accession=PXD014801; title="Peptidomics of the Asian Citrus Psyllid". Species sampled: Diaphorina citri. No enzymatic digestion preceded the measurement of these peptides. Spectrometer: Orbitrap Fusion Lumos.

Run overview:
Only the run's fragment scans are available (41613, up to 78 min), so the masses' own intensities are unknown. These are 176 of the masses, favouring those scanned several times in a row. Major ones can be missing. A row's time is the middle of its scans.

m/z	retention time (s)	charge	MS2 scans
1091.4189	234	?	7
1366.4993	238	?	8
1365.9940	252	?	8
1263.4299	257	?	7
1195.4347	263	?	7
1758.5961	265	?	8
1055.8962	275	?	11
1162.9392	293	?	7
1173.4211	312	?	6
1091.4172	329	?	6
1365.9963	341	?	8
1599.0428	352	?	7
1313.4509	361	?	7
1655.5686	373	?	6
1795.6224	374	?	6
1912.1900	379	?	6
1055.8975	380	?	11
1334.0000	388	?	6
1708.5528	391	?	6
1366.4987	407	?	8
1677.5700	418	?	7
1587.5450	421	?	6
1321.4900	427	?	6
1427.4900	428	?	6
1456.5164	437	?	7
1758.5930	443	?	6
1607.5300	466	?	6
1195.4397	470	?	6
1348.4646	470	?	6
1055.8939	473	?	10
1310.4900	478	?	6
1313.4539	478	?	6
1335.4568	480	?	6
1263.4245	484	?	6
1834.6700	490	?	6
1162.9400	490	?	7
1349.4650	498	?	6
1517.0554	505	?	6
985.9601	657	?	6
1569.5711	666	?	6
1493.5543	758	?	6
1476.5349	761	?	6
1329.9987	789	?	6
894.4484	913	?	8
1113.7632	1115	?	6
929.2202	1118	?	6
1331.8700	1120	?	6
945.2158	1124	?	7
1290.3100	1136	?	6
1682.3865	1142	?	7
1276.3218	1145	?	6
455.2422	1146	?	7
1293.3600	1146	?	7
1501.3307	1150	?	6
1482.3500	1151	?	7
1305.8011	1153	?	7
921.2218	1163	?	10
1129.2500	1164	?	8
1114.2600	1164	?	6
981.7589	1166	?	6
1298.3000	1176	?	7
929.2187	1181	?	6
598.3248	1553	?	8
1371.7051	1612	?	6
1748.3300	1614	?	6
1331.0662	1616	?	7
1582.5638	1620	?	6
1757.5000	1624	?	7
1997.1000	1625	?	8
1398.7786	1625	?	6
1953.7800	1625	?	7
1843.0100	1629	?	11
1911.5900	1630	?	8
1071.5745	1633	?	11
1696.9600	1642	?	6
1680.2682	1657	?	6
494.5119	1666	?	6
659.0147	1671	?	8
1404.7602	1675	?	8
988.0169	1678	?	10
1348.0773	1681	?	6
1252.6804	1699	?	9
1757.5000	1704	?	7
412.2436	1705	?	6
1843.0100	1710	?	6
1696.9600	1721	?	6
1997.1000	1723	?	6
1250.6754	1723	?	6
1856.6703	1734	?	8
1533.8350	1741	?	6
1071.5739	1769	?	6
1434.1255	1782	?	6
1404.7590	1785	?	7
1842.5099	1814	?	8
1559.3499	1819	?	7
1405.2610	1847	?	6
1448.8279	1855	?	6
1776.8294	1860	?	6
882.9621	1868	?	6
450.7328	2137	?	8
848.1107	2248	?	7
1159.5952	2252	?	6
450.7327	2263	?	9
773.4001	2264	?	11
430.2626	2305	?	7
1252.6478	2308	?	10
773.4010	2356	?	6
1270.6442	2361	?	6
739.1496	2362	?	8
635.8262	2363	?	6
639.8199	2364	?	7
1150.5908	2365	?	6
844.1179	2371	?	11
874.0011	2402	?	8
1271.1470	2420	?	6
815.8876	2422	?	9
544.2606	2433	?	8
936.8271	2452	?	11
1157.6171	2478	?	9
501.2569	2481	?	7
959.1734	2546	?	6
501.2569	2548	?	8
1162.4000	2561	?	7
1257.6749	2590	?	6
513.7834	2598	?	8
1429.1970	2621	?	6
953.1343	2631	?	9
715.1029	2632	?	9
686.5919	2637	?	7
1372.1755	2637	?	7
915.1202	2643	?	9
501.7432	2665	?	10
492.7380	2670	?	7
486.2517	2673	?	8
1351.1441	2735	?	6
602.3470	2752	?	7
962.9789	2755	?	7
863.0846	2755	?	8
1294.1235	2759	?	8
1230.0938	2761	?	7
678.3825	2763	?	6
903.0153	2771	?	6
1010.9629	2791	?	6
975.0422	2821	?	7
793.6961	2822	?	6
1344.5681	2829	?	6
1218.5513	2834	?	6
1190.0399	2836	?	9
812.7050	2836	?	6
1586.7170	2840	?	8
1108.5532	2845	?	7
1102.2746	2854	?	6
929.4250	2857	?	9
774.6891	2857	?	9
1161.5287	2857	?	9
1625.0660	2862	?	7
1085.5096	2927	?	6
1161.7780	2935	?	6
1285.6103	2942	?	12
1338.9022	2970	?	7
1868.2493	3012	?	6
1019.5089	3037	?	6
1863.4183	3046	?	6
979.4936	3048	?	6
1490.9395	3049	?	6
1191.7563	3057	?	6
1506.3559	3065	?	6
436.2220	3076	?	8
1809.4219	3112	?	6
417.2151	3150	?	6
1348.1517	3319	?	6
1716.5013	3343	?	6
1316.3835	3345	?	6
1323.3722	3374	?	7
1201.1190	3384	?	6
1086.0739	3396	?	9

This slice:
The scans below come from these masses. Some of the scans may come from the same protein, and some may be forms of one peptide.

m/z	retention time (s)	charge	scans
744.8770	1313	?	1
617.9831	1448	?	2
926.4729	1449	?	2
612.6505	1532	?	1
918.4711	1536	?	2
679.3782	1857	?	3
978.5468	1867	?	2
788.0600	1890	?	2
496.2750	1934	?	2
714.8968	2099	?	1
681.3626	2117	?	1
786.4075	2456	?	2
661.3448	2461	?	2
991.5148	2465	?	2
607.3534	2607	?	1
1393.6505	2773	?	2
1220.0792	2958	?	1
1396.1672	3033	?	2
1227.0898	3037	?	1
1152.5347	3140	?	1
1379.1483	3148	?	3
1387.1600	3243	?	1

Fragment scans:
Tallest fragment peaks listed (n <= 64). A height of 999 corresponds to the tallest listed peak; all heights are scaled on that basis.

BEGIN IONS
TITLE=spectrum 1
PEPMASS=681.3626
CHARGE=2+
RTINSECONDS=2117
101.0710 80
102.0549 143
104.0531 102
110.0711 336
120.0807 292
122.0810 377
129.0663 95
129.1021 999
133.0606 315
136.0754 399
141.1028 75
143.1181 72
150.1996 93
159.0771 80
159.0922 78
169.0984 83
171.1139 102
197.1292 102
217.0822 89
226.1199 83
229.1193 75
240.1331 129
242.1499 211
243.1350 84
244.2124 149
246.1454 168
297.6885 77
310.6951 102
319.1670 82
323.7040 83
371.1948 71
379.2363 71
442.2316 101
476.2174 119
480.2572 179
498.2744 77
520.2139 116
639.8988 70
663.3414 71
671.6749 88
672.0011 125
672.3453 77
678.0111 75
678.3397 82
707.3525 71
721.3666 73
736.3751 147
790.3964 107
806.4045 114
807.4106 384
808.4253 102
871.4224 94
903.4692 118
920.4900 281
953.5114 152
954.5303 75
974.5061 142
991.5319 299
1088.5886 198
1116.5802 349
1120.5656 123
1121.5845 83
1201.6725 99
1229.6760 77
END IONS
Possible identities:
#1 AGLEALARNGYLN (confident, 99%)
Source protein: Uncharacterized protein LOC103508462 isoform X1 (LOC103508462, A0A3Q0IWU5)
Explained peaks: 101.07 a2, 102.05 imm(E), 129.07 b2, 133.06 y1, 136.08 imm(Y), 229.12 y2-NH3, 242.15 b3, 246.15 y2, 371.19 b4, 442.23 b5, 672.35 precursor-H2O++, 736.38 y6, 790.40 y7-NH3, 807.41 y7, 903.47 y8-NH3, 920.49 y8, 953.51 b10, 974.51 y9-NH3, 991.53 y9, 1088.59 a11, 1116.58 b11, 1120.57 y10, 1201.67 a12, 1229.68 b12

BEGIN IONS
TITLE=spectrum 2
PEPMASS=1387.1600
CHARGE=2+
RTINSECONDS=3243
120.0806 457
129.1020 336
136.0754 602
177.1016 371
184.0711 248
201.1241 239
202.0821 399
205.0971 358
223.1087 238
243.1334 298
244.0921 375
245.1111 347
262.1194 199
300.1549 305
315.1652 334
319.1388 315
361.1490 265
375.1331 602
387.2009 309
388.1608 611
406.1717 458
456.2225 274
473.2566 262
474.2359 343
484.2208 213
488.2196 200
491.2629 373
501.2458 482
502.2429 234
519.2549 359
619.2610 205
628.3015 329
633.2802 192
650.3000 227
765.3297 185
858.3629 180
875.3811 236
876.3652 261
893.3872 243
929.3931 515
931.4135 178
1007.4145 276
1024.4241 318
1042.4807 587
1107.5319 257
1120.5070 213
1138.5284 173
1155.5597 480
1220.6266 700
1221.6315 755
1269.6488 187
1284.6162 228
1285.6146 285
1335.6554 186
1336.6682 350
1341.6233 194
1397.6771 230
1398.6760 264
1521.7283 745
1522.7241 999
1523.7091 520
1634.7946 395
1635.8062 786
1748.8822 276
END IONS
Possible identities:
#1 GFNSLMDQM[Oxidation]VLGEDLRNEDLLEGY-[Amidated] (probable, 90%)
Source protein: a variant or close relative of Uncharacterized protein LOC103508462 isoform X1 (LOC103508462, A0A3Q0IWU5)
Explained peaks: 120.08 imm(F), 136.08 imm(Y), 177.10 a2, 205.10 b2, 300.15 int. LGE, 315.17 int. NSL, 319.14 b3, 375.13 int. MDQ, 388.16 b4-H2O, 406.17 b4, 488.22 int. LMDQ, 491.26 a5, 501.25 b5-H2O, 519.25 b5, 633.28 b6-NH3, 650.30 b6, 765.33 b7, 875.38 b8-H2O, 876.37 b8-NH3, 893.39 b8, 1107.53 y9, 1138.53 b20-H2O++, 1220.63 y10, 1221.63 y10 M+1, 1335.66 y11, 1521.73 y13, 1522.72 y13 M+1, 1634.79 y14

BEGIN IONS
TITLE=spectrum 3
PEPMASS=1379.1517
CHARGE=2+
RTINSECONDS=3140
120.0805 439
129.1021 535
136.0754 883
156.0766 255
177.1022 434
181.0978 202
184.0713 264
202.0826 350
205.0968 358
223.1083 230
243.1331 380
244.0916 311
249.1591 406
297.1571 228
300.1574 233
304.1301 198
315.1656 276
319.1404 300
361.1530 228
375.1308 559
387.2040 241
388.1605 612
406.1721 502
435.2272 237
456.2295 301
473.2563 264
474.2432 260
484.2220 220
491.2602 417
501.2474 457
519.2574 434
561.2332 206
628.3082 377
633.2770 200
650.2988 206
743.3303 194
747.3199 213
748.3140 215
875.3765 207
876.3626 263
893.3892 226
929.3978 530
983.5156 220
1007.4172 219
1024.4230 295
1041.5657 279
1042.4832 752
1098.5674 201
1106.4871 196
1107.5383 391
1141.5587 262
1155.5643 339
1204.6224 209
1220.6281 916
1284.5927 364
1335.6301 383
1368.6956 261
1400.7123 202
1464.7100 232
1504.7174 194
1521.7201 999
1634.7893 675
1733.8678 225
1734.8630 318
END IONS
Relative to scan 2, this peptide measures about 16.02 Da lighter. Recurring here: scan 2's b4, b5, b6, b8, y9, y10, y13 and y14.
Possible identities:
#1 GFNSLMDQMVLGEDLRNEDLLEGY-[Amidated] (confident, 99%)
Source protein: a variant or close relative of Uncharacterized protein LOC103508462 isoform X1 (LOC103508462, A0A3Q0IWU5)
Explained peaks: 120.08 imm(F), 136.08 imm(Y), 177.10 a2, 181.10 y1, 184.07 int. NS-H2O, 202.08 int. NS, 205.10 b2, 243.13 int. LE, 244.09 int. DQ, 297.16 int. NSL-H2O, 300.16 int. LGE, 315.17 int. NSL, 319.14 b3, 375.13 int. MDQ, 388.16 b4-H2O, 406.17 b4, 491.26 a5, 501.25 b5-H2O, 519.26 b5, 633.28 b6-NH3, 650.30 b6, 747.32 b7-H2O, 875.38 b8-H2O, 876.36 b8-NH3, 893.39 b8, 1024.42 b9, 1107.54 y9, 1220.63 y10, 1464.71 y12, 1521.72 y13, 1634.79 y14, 1733.87 y15, 1734.86 y15 M+1

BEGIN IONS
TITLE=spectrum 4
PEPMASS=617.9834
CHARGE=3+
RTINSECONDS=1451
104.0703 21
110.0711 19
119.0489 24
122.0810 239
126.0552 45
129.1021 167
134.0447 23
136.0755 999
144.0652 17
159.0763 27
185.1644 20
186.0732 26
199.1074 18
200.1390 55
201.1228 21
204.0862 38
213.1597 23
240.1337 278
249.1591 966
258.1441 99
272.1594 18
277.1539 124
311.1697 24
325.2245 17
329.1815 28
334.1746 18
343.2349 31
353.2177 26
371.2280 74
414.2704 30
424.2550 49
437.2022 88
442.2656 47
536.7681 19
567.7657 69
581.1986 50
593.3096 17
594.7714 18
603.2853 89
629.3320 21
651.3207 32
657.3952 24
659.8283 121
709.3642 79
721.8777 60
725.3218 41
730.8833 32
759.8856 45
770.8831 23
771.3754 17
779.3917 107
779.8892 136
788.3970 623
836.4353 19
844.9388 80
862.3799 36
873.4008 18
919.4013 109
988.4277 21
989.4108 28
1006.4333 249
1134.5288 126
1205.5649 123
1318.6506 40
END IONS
Possible identities:
#1 YIGTVLAKSGHRSYGQD (confident, 99%)
Source protein: Uncharacterized protein LOC103508462 isoform X1 (LOC103508462, A0A3Q0IWU5)
Explained peaks: 110.07 imm(H), 134.04 y1, 136.08 imm(Y), 159.08 int. GT, 185.16 int. VL-CO, 200.14 int. AK, 201.12 int. TV, 213.16 int. VL, 240.13 int. GTV-H2O, 249.16 a2, 258.14 int. GTV, 272.16 int. IGT, 277.15 b2, 334.17 b3, 371.23 int. IGTV, 567.77 y10++, 594.77 y11-NH3++, 603.29 y11++, 651.32 y12-NH3++, 659.83 y12++, 709.36 y13++, 725.32 y6, 759.89 y14++, 779.39 y15-H2O++, 779.89 y15-NH3++, 788.40 y15++, 844.94 y16++, 862.38 y7, 919.40 y8, 988.43 y9-H2O, 989.41 y9-NH3, 1006.43 y9, 1134.53 y10, 1205.56 y11, 1318.65 y12

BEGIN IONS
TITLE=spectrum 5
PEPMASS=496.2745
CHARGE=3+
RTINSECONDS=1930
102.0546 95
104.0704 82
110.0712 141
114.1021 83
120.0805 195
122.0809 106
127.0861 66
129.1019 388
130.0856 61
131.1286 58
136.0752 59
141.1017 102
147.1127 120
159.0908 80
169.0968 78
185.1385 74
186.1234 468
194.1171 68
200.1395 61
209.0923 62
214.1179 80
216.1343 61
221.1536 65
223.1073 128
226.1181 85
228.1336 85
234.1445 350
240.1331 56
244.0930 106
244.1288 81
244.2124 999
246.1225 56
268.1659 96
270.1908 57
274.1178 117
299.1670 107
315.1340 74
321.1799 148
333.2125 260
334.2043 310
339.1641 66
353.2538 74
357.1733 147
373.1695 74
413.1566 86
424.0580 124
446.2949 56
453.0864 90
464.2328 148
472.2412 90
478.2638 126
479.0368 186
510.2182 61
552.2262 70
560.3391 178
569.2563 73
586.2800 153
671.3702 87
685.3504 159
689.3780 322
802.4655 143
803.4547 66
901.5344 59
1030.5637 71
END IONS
Possible identities:
#1 NVDKEVIENIVSK (confident, 99%)
Source protein: Thioredoxin-like isoform X2 (LOC103518446, A0A1S3DH26)
Explained peaks: 102.05 imm(E), 129.10 y1-H2O, 130.09 y1-NH3, 147.11 y1, 186.12 a2, 214.12 b2, 216.13 y2-H2O, 234.14 y2, 333.21 y3, 339.16 int. IEN-H2O, 357.17 int. IEN, 373.17 int. DKE, 446.29 y4, 472.24 int. VDKE, 560.34 y5, 569.26 b5-NH3, 586.28 b5, 671.37 y6-H2O, 685.35 b6, 689.38 y6, 802.47 y7, 901.53 y8

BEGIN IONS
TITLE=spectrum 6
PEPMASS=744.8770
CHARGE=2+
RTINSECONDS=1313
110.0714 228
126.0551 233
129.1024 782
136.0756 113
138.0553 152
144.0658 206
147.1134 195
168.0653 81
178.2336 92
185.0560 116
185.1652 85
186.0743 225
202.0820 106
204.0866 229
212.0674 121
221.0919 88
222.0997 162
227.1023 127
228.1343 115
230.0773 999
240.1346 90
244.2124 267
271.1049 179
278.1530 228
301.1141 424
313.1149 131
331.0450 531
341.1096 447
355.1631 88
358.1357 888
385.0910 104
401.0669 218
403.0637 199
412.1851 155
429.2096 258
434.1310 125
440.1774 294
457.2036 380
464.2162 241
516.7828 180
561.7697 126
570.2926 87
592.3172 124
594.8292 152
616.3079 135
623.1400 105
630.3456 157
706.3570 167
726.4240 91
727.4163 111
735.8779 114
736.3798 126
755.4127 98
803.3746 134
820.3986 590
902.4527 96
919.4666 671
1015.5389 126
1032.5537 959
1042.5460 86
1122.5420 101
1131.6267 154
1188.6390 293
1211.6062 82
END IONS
Possible identities:
#1 DNAGVIVNNKGEMK (confident, 99%)
Source protein: Large ribosomal subunit protein uL14 (Q0PXU8)
Explained peaks: 129.10 y1-H2O, 147.11 y1, 202.08 a2, 212.07 b2-H2O, 228.13 int. AGV, 230.08 b2, 278.15 y2, 301.11 b3, 341.11 b4-NH3, 358.14 b4, 429.21 a5, 440.18 b5-NH3, 457.20 b5, 464.22 y4, 516.78 y9++, 570.29 b6, 592.32 y5, 594.83 y11++, 630.35 y12++, 706.36 y6, 735.88 precursor-H2O++, 736.38 precursor-H2O++ M+1, 803.37 y7-NH3, 820.40 y7, 902.45 y8-NH3, 919.47 y8, 1015.54 y9-NH3, 1032.55 y9, 1131.63 y10, 1188.64 y11, 1211.61 b12

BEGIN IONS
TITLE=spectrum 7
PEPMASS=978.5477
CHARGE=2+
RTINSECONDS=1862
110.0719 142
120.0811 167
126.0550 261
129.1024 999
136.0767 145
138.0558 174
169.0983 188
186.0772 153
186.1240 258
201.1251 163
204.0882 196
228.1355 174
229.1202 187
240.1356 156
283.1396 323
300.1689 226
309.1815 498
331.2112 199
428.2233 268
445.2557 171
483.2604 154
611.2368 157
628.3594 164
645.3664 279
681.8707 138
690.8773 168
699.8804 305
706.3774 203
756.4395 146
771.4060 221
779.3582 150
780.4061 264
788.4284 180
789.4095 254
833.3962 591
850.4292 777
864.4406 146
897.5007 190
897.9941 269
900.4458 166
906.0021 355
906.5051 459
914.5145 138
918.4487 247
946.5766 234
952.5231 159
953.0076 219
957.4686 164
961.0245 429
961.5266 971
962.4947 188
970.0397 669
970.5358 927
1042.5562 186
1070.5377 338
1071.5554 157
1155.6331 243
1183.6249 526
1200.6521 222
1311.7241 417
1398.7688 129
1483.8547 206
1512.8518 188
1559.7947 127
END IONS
Possible identities:
#1 AGVEAMARNGLLKSINGKQ-[Amidated] (confident, 99%)
Source protein: Uncharacterized protein LOC103508462 isoform X1 (LOC103508462, A0A3Q0IWU5)
Explained peaks: 228.14 b3, 300.17 int. NGK, 331.21 y3, 428.22 y4-NH3, 445.26 y4, 645.37 y6, 690.88 b14-H2O++, 699.88 b14++, 756.44 y7-NH3, 897.50 b18-NH3++, 900.45 b9, 906.00 b18++, 906.51 b18++ M+1, 914.51 y17++, 957.47 b10, 970.04 precursor-NH3++, 970.54 precursor-NH3++ M+1, 1042.56 a11, 1070.54 b11, 1155.63 a12, 1183.62 b12, 1311.72 b13, 1398.77 b14

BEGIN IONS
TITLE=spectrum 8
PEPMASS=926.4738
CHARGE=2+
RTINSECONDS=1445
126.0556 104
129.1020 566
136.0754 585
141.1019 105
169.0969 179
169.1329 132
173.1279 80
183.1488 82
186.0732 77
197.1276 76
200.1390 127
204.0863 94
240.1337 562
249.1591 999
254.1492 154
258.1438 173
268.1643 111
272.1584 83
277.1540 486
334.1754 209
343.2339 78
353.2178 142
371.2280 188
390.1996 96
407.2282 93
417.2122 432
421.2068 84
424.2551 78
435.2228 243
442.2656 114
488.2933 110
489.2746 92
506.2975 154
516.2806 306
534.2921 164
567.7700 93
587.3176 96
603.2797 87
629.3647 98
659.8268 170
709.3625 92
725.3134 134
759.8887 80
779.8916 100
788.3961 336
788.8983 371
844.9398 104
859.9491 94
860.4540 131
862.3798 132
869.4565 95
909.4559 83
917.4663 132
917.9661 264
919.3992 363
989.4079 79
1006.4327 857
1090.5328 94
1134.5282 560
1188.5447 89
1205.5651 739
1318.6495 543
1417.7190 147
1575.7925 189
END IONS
Same neutral mass as scan 4, in a different charge state and at about the same time. Recurring here: scan 4's y11, y11++, y12, y12++, y13++, y14++, y15++ and y16++.
Possible identities:
#1 YIGTVLAKSGHRSYGQD (confident, 99%)
Source protein: Uncharacterized protein LOC103508462 isoform X1 (LOC103508462, A0A3Q0IWU5)
Explained peaks: 136.08 imm(Y), 200.14 int. AK, 240.13 int. GTV-H2O, 249.16 a2, 254.15 int. IGT-H2O, 258.14 int. GTV, 272.16 int. IGT, 277.15 b2, 334.18 b3, 371.23 int. IGTV, 407.23 a4, 417.21 b4-H2O, 435.22 b4, 506.30 a5, 516.28 b5-H2O, 534.29 b5, 567.77 y10++, 603.28 y11++, 629.36 b6-H2O, 659.83 y12++, 709.36 y13++, 725.31 y6, 759.89 y14++, 779.89 y15-NH3++, 788.40 y15++, 788.90 y15++ M+1, 844.94 y16++, 859.95 b16++, 860.45 b16++ M+1, 862.38 y7, 917.47 precursor-H2O++, 917.97 precursor-NH3++, 919.40 y8, 989.41 y9-NH3, 1006.43 y9, 1134.53 y10, 1188.54 y11-NH3, 1205.57 y11, 1318.65 y12, 1417.72 y13, 1575.79 y15

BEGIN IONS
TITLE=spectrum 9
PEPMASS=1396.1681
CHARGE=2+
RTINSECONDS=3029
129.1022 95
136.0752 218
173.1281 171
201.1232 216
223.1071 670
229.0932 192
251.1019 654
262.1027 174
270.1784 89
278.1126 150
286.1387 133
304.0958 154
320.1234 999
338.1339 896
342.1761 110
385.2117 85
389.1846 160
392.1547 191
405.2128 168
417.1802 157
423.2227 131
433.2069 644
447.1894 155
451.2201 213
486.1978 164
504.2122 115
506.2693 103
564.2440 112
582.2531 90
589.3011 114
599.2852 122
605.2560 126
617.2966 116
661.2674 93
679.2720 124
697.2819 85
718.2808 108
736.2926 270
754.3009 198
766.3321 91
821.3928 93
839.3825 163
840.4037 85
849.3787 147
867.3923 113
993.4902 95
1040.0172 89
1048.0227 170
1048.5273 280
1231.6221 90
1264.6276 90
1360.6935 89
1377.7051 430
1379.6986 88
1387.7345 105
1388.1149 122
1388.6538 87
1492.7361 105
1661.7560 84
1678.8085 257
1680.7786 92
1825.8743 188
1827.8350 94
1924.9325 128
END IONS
Possible identities:
#1 SYSLMDGIVFGEDLRDKVLNNYNE (confident, 99%)
Source protein: Uncharacterized protein LOC103508462 isoform X1 (LOC103508462, A0A3Q0IWU5)
Explained peaks: 136.08 imm(Y), 173.13 int. SL-CO, 201.12 int. SL, 223.11 a2, 229.09 int. NN, 251.10 b2, 262.10 y2, 270.18 int. GIV, 278.11 int. NY, 286.14 int. DGI, 304.10 int. MDG, 320.12 b3-H2O, 338.13 b3, 342.18 int. LNN, 392.15 int. NNY, 417.18 int. LMDG, 423.22 a4, 433.21 b4-H2O, 447.19 int. SLMD, 451.22 b4, 564.24 b5-H2O, 582.25 b5, 679.27 b6-H2O, 697.28 b6, 736.29 b7-H2O, 754.30 b7, 766.33 y6, 849.38 b8-H2O, 867.39 b8, 993.49 y8, 1048.02 y18++, 1048.53 y18++ M+1, 1264.63 y10, 1360.69 y11-NH3, 1377.71 y11, 1492.74 y12, 1661.76 y14-NH3, 1678.81 y14, 1825.87 y15, 1924.93 y16

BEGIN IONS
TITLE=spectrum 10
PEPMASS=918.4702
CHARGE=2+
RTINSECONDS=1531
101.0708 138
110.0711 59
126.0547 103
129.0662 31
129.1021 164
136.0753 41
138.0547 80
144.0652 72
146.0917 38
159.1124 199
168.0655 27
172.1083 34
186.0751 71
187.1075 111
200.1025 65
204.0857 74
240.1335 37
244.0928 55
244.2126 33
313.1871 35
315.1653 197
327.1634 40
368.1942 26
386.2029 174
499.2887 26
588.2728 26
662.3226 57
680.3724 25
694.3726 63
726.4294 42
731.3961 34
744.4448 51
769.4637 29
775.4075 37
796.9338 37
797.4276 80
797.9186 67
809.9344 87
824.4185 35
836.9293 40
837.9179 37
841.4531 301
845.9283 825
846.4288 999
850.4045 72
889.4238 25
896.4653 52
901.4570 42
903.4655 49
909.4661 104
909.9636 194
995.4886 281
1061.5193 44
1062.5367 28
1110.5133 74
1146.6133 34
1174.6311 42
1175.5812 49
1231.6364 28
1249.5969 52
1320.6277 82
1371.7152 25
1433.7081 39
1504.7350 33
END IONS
Possible identities:
#1 SVQALARDGYLGRTSDQ-[Amidated] (confident, 99%)
Source protein: Uncharacterized protein LOC103508462 isoform X1 (LOC103508462, A0A3Q0IWU5)
Explained peaks: 101.07 imm(Q), 129.07 y1-NH3, 136.08 imm(Y), 146.09 y1, 159.11 a2, 172.11 int. QA-CO, 187.11 b2, 200.10 int. QA, 244.09 y2-NH3, 313.19 int. QAL, 315.17 b3, 368.19 b4-H2O, 386.20 b4, 499.29 b5, 588.27 y5-NH3, 662.32 y6, 694.37 b13++, 726.43 b7, 775.41 y7, 824.42 b8-NH3, 836.93 b16-H2O++, 841.45 b8, 845.93 b16++, 846.43 b16++ M+1, 909.47 precursor-H2O++, 909.96 precursor-NH3++, 995.49 y9, 1061.52 b10, 1110.51 y10, 1174.63 b11, 1231.64 b12, 1249.60 y11-NH3, 1320.63 y12-NH3, 1433.71 y13-NH3, 1504.74 y14-NH3

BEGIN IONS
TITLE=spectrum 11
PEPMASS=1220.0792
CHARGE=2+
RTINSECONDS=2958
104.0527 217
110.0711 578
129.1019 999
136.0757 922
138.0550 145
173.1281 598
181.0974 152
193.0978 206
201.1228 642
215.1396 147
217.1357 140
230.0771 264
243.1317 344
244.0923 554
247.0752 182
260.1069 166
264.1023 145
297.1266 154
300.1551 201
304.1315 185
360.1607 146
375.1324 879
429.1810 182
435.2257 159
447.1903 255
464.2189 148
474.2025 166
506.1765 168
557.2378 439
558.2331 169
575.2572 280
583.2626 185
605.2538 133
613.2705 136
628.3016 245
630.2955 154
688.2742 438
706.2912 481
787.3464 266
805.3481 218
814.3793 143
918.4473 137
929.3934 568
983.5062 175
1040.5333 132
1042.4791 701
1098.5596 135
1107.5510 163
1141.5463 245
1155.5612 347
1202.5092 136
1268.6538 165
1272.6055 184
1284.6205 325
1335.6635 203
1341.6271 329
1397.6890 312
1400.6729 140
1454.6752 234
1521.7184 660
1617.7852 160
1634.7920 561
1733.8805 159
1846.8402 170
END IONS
Against scan 3, this peptide measures about 318.14 Da lighter. Shared peaks include that scan's y1, y9, y13, y14 and y15. Shifted by that mass: that scan's b8 to 575.26 (b5 here), b9 to 706.29 (b6 here).
Possible identities:
#1 SLMDQMVLGEDLRNEDLLEGY-[Amidated] (confident, 99%)
Source protein: a variant or close relative of Uncharacterized protein LOC103508462 isoform X1 (LOC103508462, A0A3Q0IWU5)
Explained peaks: 104.05 imm(M), 136.08 imm(Y), 173.13 a2, 181.10 y1, 201.12 b2, 244.09 int. DQ, 247.08 int. MD, 260.11 int. QM, 300.16 int. LGE, 360.16 int. LMD, 375.13 int. MDQ, 429.18 b4-H2O, 447.19 b4, 474.20 int. DQMV, 506.18 int. MDQM, 557.24 b5-H2O, 558.23 b5-NH3, 575.26 b5, 688.27 b6-H2O, 706.29 b6, 787.35 b7-H2O, 805.35 b7, 918.45 b8, 1107.55 y9, 1202.51 b11-NH3, 1335.66 y11, 1521.72 y13, 1617.79 y14-NH3, 1634.79 y14, 1733.88 y15, 1846.84 b16

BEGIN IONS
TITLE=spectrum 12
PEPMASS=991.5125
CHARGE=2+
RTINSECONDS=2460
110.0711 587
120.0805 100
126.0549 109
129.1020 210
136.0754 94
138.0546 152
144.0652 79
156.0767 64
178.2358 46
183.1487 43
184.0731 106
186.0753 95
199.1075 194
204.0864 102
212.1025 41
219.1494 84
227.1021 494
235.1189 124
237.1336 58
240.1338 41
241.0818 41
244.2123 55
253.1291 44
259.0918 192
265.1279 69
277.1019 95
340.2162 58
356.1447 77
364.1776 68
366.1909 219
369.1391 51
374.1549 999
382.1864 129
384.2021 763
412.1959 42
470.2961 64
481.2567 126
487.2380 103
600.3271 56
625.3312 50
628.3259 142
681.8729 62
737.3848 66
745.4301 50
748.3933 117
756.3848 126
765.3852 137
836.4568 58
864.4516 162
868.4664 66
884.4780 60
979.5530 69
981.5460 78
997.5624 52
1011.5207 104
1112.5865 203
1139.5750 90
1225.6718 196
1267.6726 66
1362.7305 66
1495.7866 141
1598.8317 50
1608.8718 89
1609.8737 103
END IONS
Possible identities:
#1 FVHPFHVFQKLDLPEE (confident, 99%)
Source protein: Uncharacterized protein LOC103508462 isoform X1 (LOC103508462, A0A3Q0IWU5)
Explained peaks: 110.07 imm(H), 120.08 imm(F), 199.11 int. PE-CO, 219.15 a2, 227.10 int. PE, 235.12 int. HP, 237.13 int. VH, 259.09 y2-H2O, 277.10 y2, 356.14 y3-H2O, 366.19 b3-H2O, 374.15 y3, 382.19 int. HPF, 384.20 b3, 470.30 int. KLDL, 481.26 b4, 487.24 y4, 600.33 y10-H2O++, 625.33 b10-H2O++, 628.33 b5, 681.87 b11-H2O++, 737.38 a6, 748.39 b12++, 756.38 int. PFHVFQ, 765.39 b6, 836.46 a7, 864.45 b7, 1011.52 b8, 1139.58 b9, 1267.67 b10, 1362.73 b11-H2O, 1495.79 b12, 1598.83 y13, 1608.87 b13, 1609.87 b13 M+1

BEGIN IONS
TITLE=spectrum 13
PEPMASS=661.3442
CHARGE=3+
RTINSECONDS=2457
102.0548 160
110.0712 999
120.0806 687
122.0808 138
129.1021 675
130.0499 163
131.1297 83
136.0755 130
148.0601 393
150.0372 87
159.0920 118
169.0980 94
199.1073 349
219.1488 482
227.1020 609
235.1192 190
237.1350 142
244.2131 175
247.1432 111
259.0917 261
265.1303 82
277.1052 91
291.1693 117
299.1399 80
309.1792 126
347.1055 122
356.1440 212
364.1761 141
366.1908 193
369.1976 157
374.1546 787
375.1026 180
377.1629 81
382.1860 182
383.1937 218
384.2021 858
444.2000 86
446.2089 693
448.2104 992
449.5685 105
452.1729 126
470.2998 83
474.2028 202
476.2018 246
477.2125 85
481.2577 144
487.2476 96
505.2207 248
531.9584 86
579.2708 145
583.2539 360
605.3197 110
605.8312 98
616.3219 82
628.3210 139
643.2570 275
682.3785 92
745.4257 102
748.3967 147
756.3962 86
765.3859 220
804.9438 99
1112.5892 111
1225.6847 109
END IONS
Same neutral mass as scan 12, in a different charge state and at about the same time. Recurring here: that scan's b3, b4, b5, b6, b12++, y2, y3 and y4.
Possible identities:
#1 FVHPFHVFQKLDLPEE (confident, 99%)
Source protein: Uncharacterized protein LOC103508462 isoform X1 (LOC103508462, A0A3Q0IWU5)
Explained peaks: 102.05 imm(E), 110.07 imm(H), 120.08 imm(F), 130.05 y1-H2O, 148.06 y1, 199.11 int. PE-CO, 219.15 a2, 227.10 int. PE, 235.12 int. HP, 237.14 int. VH, 247.14 b2, 259.09 y2-H2O, 277.11 y2, 356.14 y3-H2O, 366.19 b3-H2O, 374.15 y3, 382.19 int. HPF, 383.19 b6++, 384.20 b3, 470.30 int. KLDL, 481.26 b4, 487.25 y4, 628.32 b5, 682.38 b11-NH3++, 748.40 b12++, 765.39 b6, 804.94 b13++

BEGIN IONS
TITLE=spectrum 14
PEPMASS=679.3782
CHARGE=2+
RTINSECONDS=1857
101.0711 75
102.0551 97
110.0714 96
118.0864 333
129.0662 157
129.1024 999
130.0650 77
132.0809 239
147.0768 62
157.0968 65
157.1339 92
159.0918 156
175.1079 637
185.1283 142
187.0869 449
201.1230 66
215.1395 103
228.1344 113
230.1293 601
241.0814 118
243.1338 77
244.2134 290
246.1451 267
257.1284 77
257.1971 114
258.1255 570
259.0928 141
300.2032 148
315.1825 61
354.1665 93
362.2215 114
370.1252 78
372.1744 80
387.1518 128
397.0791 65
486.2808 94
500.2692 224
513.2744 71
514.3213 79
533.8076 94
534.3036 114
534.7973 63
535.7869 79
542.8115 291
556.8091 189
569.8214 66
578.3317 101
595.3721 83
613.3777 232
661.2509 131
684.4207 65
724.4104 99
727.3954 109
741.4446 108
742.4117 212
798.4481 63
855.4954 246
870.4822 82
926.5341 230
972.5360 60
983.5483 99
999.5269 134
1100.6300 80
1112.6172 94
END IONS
Possible identities:
#1 AWKKVQEELAGV (confident, 99%)
Source protein: Large ribosomal subunit protein uL16 (LOC103508448, A0A3Q0IWT8)
Explained peaks: 101.07 imm(Q), 102.06 imm(E), 118.09 y1, 157.10 y2-H2O, 159.09 imm(W), 175.11 y2, 228.13 y3-H2O, 230.13 a2, 246.15 y3, 258.13 b2, 354.17 int. EEL-H2O, 362.22 b6-H2O++, 372.17 int. EEL, 387.15 int. QEE, 500.27 b8++, 514.32 b4, 556.81 b9++, 595.37 b5-H2O, 613.38 b5, 724.41 b6-NH3, 741.44 b6, 870.48 b7, 972.54 y9, 999.53 b8, 1100.63 y10, 1112.62 b9

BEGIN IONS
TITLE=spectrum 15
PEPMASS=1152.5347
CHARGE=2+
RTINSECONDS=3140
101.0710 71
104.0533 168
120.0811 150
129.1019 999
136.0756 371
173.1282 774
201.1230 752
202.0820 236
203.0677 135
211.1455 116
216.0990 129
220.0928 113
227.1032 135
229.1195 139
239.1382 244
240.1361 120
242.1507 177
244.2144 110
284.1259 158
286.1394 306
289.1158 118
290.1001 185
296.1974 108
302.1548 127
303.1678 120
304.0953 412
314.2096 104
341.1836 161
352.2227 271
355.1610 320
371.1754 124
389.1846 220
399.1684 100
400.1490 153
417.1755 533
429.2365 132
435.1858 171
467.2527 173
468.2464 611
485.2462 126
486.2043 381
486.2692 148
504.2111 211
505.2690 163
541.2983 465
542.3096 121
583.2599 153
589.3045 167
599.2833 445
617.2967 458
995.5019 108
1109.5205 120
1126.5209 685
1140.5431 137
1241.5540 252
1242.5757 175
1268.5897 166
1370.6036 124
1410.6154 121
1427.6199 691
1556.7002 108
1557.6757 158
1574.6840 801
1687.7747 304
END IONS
Possible identities:
#1 SLLDGMIFGEDMRQYLQSNS (confident, 99%)
Source protein: Uncharacterized protein LOC103508462 isoform X1 (LOC103508462, A0A3Q0IWU5)
Explained peaks: 101.07 imm(Q), 104.05 imm(M), 120.08 imm(F), 136.08 imm(Y), 173.13 a2, 201.12 b2, 202.08 y2-H2O, 203.07 y2-NH3, 216.10 int. QS, 220.09 y2, 229.12 int. LD, 242.15 int. LQ, 286.14 int. LDG, 289.12 y3-H2O, 290.10 y3-NH3, 296.20 b3-H2O, 302.15 int. GMI, 304.10 int. DGM, 314.21 b3, 417.18 y4-H2O, 429.24 b4, 435.19 y4, 468.25 b5-H2O, 589.30 a6, 599.28 b6-H2O, 617.30 b6, 995.50 y8, 1109.52 y9-NH3, 1126.52 y9, 1241.55 y10, 1370.60 y11, 1410.62 y12-NH3, 1427.62 y12, 1556.70 y13-H2O, 1557.68 y13-NH3, 1574.68 y13, 1687.77 y14

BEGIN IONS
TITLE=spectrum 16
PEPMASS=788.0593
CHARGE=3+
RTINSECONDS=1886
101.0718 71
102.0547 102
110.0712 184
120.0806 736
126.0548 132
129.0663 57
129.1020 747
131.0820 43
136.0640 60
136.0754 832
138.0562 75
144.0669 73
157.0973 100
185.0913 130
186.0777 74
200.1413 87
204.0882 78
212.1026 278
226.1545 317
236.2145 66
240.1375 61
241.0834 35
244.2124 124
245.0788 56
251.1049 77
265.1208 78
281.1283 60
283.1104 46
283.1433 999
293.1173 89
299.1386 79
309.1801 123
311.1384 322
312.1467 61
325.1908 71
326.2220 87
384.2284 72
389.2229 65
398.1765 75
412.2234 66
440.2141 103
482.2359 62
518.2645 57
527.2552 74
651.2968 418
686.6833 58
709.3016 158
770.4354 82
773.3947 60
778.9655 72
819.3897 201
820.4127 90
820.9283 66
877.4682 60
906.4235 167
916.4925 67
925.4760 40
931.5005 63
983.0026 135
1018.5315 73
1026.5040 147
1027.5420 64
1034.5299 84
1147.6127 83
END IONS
Possible identities:
#1 FYSPNIDYSKIKSPAPKYED (probable, 90%)
Source protein: Putative mitochondrial NADH dehydrogenase (Ubiquinone) 1 alpha subcomplex (Q0PXZ1)
Explained peaks: 102.05 imm(E), 120.08 imm(F), 136.08 imm(Y), 157.10 int. SP-CO, 185.09 int. SP, 212.10 int. PN, 226.15 int. PK, 245.08 y2-H2O, 251.10 int. YS, 283.14 a2, 299.14 int. SPN, 311.14 b2, 325.19 int. PNI, 384.23 int. KSPA, 389.22 int. PKY, 398.18 b3, 412.22 int. SPNI, 440.21 int. PNID, 518.26 int. PKYE, 651.30 y5, 819.39 y7, 820.93 b14++, 877.47 y15++, 906.42 y8, 925.48 y16-H2O++, 983.00 y17++, 1026.50 y18++, 1034.53 y9, 1147.61 y10

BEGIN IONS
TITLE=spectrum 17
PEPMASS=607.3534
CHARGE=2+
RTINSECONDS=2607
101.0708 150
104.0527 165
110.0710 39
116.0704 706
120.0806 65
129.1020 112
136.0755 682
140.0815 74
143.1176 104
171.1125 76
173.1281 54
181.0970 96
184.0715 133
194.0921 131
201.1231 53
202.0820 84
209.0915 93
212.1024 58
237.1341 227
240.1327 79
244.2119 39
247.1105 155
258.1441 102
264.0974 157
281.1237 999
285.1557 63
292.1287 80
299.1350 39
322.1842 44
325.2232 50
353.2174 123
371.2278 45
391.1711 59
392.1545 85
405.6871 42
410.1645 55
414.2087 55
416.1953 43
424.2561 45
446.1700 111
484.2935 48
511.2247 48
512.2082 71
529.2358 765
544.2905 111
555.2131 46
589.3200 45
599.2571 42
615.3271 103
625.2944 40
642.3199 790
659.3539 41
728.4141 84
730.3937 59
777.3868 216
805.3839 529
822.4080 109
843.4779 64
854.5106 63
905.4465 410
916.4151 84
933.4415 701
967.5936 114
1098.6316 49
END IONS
Possible identities:
#1 GLSILAKNGLMP (confident, 99%)
Source protein: Uncharacterized protein LOC103508462 isoform X1 (LOC103508462, A0A3Q0IWU5)
Explained peaks: 104.05 imm(M), 116.07 y1, 143.12 a2, 171.11 b2, 240.13 b3-H2O, 247.11 y2, 258.14 b3, 285.16 int. NGL, 353.22 b4-H2O, 371.23 b4, 416.20 int. NGLM, 659.35 y6, 730.39 y7, 843.48 y8, 854.51 b9, 967.59 b10, 1098.63 b11

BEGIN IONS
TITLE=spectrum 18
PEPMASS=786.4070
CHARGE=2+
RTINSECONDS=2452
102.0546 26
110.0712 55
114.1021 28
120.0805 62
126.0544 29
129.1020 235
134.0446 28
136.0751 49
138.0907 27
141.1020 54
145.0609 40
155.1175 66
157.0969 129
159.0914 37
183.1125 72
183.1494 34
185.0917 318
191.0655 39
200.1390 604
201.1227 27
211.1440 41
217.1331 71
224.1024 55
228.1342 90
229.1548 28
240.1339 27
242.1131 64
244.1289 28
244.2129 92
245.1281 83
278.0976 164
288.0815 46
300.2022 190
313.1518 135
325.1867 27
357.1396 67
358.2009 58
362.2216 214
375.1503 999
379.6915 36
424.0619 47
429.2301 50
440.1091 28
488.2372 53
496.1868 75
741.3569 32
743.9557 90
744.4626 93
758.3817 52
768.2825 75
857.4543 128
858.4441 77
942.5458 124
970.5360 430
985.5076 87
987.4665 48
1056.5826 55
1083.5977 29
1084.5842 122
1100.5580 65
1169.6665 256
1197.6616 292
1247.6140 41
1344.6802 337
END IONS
Possible identities:
#1 NIPFIERDVIPSGD (confident, 99%)
Source protein: Uncharacterized protein LOC103508462 isoform X1 (LOC103508462, A0A3Q0IWU5)
Explained peaks: 102.05 imm(E), 120.08 imm(F), 134.04 y1, 145.06 int. SG, 157.10 int. PS-CO, 183.15 int. IP-CO, 185.09 int. PS, 191.07 y2, 200.14 a2, 211.14 int. IP, 217.13 int. PF-CO, 224.10 int. PSG-H2O, 228.13 b2, 242.11 int. PSG, 245.13 int. PF, 278.10 y3, 325.19 b3, 357.14 y4-H2O, 375.15 y4, 488.24 y5, 758.38 int. PFIERD, 985.51 b8, 987.47 y9, 1056.58 a9, 1084.58 b9, 1100.56 y10, 1169.67 a10, 1197.66 b10, 1247.61 y11, 1344.68 y12

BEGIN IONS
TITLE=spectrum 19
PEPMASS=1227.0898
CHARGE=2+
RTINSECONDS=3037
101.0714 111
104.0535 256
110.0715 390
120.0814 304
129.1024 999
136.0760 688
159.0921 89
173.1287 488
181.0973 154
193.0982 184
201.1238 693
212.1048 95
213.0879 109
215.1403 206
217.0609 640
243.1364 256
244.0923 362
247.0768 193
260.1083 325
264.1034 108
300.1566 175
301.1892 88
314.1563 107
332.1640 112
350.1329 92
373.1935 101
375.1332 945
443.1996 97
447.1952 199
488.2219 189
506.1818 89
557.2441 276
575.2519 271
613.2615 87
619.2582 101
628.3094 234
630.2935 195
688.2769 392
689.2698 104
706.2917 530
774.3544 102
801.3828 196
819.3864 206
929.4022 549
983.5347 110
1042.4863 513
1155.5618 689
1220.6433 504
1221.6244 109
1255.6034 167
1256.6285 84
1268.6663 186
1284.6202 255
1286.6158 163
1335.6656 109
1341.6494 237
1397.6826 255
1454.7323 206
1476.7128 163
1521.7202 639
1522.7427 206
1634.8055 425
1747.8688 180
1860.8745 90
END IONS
Possible identities:
#1 SLMDQMILGEDLRNEDLLEGY-[Amidated] (confident, 99%)
Source protein: Uncharacterized protein LOC103508462 isoform X1 (LOC103508462, A0A3Q0IWU5)
Explained peaks: 101.07 imm(Q), 104.05 imm(M), 136.08 imm(Y), 173.13 a2, 181.10 y1, 201.12 b2, 300.16 int. LGE, 314.16 b3-H2O, 332.16 b3, 373.19 int. QMI, 375.13 int. MDQ, 447.20 b4, 488.22 int. LMDQ, 557.24 b5-H2O, 575.25 b5, 688.28 b6-H2O, 689.27 b6-NH3, 706.29 b6, 819.39 b7, 1220.64 y10, 1335.67 y11, 1521.72 y13, 1634.81 y14, 1747.87 y15, 1860.87 b16

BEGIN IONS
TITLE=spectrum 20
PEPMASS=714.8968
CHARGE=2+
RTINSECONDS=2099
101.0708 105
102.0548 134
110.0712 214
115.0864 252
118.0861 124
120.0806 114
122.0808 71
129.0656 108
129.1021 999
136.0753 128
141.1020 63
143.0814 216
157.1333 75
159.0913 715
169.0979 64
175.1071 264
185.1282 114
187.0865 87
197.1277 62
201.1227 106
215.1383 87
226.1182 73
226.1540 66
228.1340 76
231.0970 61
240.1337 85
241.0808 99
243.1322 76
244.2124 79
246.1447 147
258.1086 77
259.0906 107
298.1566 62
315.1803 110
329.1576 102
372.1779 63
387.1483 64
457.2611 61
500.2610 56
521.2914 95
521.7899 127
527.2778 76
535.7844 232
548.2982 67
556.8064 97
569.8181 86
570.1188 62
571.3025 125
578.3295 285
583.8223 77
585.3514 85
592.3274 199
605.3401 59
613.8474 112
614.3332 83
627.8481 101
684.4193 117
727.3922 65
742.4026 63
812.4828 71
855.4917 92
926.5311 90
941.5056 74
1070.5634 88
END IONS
Relative to scan 14, the neutral mass is about 71.04 Da heavier. The peaks in common include scan 14's y1, y2 and y3. Shifted by that mass: scan 14's b2 to 329.16 (b3 here), b4 to 585.35 (b5 here), b5 to 684.42 (b6 here), b6 to 812.48 (b7 here), b8 to 1070.56 (b9 here).
Possible identities:
#1 AAWKKVQEELAGV (confident, 99%)
Source protein: Large ribosomal subunit protein uL16 (LOC103508448, A0A3Q0IWT8)
Explained peaks: 101.07 imm(Q), 102.05 imm(E), 115.09 a2, 118.09 y1, 143.08 b2, 159.09 imm(W), 175.11 y2, 228.13 y3-H2O, 246.14 y3, 329.16 b3, 372.18 int. EEL, 387.15 int. QEE, 535.78 b9++, 585.35 b5, 592.33 b10++, 627.85 b11++, 684.42 b6, 812.48 b7, 1070.56 b9

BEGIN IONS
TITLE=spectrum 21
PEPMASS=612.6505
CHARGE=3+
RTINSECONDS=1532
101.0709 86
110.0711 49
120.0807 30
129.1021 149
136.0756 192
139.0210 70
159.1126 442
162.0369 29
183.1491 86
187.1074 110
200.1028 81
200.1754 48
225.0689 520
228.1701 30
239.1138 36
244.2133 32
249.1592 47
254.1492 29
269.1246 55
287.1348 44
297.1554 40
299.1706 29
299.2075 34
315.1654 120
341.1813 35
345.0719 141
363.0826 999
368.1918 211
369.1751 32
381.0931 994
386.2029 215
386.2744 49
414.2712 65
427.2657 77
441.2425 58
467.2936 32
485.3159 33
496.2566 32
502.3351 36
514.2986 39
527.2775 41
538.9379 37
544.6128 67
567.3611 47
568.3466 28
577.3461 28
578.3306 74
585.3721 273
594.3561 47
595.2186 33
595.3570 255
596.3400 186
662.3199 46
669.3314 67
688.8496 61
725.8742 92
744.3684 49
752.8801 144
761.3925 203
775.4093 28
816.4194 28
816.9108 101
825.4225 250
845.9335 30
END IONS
Same neutral mass as scan 10, at another charge and at about the same time. The peaks in common include scan 10's b2, b3, b4, b16++, y6 and y7.
Possible identities:
#1 SVQALARDGYLGRTSDQ-[Amidated] (probable, 90%)
Source protein: Uncharacterized protein LOC103508462 isoform X1 (LOC103508462, A0A3Q0IWU5)
Explained peaks: 101.07 imm(Q), 136.08 imm(Y), 159.11 a2, 187.11 b2, 297.16 b3-H2O, 299.17 int. VQA, 315.17 b3, 368.19 b4-H2O, 369.18 b4-NH3, 386.20 b4, 662.32 y6, 669.33 y12++, 725.87 y13++, 752.88 y14-NH3++, 761.39 y14++, 775.41 y7, 816.42 y15-H2O++, 816.91 y15-NH3++, 825.42 y15++, 845.93 b16++

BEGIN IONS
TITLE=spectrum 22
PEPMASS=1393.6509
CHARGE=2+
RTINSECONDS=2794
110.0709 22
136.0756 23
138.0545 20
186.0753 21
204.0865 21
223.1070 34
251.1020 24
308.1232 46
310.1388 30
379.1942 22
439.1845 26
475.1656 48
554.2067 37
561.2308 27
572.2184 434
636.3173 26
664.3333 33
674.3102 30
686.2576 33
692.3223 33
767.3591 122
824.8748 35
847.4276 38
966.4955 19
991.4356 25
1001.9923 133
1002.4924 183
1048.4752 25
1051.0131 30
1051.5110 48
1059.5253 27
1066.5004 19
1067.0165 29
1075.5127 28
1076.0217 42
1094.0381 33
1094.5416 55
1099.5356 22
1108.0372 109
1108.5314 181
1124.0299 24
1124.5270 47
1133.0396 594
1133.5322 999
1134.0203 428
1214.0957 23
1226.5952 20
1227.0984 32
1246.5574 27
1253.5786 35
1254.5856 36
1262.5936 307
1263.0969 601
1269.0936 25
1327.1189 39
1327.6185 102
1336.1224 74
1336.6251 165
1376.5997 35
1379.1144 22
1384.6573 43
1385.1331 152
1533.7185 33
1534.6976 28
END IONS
Possible identities:
#1 SYGVDGLIFGEDMRRYLQNPPDED (probable, 90%)
Source protein: Uncharacterized protein LOC103508462 isoform X1 (LOC103508462, A0A3Q0IWU5)
Explained peaks: 136.08 imm(Y), 223.11 a2, 251.10 b2, 308.12 b3, 310.14 int. PPD, 439.18 int. PPDE, 475.17 y4, 554.21 y5-H2O, 561.23 b6-H2O, 572.22 y5, 664.33 a7, 674.31 b7-H2O, 686.26 y6, 692.32 b7, 767.36 y12++, 824.87 y13++, 991.44 y16++, 1051.01 b18++, 1051.51 b18++ M+1, 1099.54 b19-NH3++, 1108.04 b19++, 1108.53 b19++ M+1, 1124.03 y19-H2O++, 1124.53 y19-NH3++, 1133.04 y19++, 1133.53 y19++ M+1, 1246.56 y10, 1253.58 b12, 1254.59 b12 M+1, 1262.59 b22++, 1263.10 b22++ M+1, 1327.12 b23++, 1327.62 b23++ M+1, 1385.13 precursor-NH3++, 1533.72 y12

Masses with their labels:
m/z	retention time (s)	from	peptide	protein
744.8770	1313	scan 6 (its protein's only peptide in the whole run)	DNAGVIVNNKGEMK	Large ribosomal subunit protein uL14 (Q0PXU8) (rests on one peptide)
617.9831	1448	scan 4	YIGTVLAKSGHRSYGQD	Uncharacterized protein LOC103508462 isoform X1 (A0A3Q0IWU5)
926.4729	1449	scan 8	YIGTVLAKSGHRSYGQD	Uncharacterized protein LOC103508462 isoform X1 (A0A3Q0IWU5)
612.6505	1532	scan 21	SVQALARDGYLGRTSDQ-[Amidated]	Uncharacterized protein LOC103508462 isoform X1 (A0A3Q0IWU5)
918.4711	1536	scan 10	SVQALARDGYLGRTSDQ-[Amidated]	Uncharacterized protein LOC103508462 isoform X1 (A0A3Q0IWU5)
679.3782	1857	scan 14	AWKKVQEELAGV	Large ribosomal subunit protein uL16 (A0A3Q0IWT8)
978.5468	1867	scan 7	AGVEAMARNGLLKSINGKQ-[Amidated]	Uncharacterized protein LOC103508462 isoform X1 (A0A3Q0IWU5)
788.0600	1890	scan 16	FYSPNIDYSKIKSPAPKYED	Putative mitochondrial NADH dehydrogenase (Ubiquinone) 1 alpha subcomplex (Q0PXZ1)
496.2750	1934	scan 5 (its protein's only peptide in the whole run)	NVDKEVIENIVSK	Thioredoxin-like isoform X2 (A0A1S3DH26) (rests on one peptide)
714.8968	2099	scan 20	AAWKKVQEELAGV	Large ribosomal subunit protein uL16 (A0A3Q0IWT8)
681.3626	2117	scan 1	AGLEALARNGYLN	Uncharacterized protein LOC103508462 isoform X1 (A0A3Q0IWU5)
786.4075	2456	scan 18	NIPFIERDVIPSGD	Uncharacterized protein LOC103508462 isoform X1 (A0A3Q0IWU5)
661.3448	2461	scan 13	FVHPFHVFQKLDLPEE	Uncharacterized protein LOC103508462 isoform X1 (A0A3Q0IWU5)
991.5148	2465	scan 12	FVHPFHVFQKLDLPEE	Uncharacterized protein LOC103508462 isoform X1 (A0A3Q0IWU5)
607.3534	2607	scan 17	GLSILAKNGLMP	Uncharacterized protein LOC103508462 isoform X1 (A0A3Q0IWU5)
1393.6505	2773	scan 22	SYGVDGLIFGEDMRRYLQNPPDED	Uncharacterized protein LOC103508462 isoform X1 (A0A3Q0IWU5)
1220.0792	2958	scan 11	SLMDQMVLGEDLRNEDLLEGY-[Amidated]	a variant or close relative of Uncharacterized protein LOC103508462 isoform X1 (A0A3Q0IWU5)
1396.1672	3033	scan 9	SYSLMDGIVFGEDLRDKVLNNYNE	Uncharacterized protein LOC103508462 isoform X1 (A0A3Q0IWU5)
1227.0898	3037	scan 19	SLMDQMILGEDLRNEDLLEGY-[Amidated]	Uncharacterized protein LOC103508462 isoform X1 (A0A3Q0IWU5)
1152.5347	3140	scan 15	SLLDGMIFGEDMRQYLQSNS	Uncharacterized protein LOC103508462 isoform X1 (A0A3Q0IWU5)
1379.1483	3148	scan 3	GFNSLMDQMVLGEDLRNEDLLEGY-[Amidated]	a variant or close relative of Uncharacterized protein LOC103508462 isoform X1 (A0A3Q0IWU5)
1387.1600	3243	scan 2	GFNSLMDQM[Oxidation]VLGEDLRNEDLLEGY-[Amidated]	a variant or close relative of Uncharacterized protein LOC103508462 isoform X1 (A0A3Q0IWU5)

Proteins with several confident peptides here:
- Scans 1, 2, 3, 4, 7, 8, 9, 10, 11, 12, 13, 15, 17, 18, 19, 21 and 22: 13 peptides of Uncharacterized protein LOC103508462 isoform X1 (LOC103508462, A0A3Q0IWU5) or of its close relatives.
- Scans 14 and 20: 2 peptides of Large ribosomal subunit protein uL16 (LOC103508448, A0A3Q0IWT8). These scans cover residues 213-225 of its 225 residues.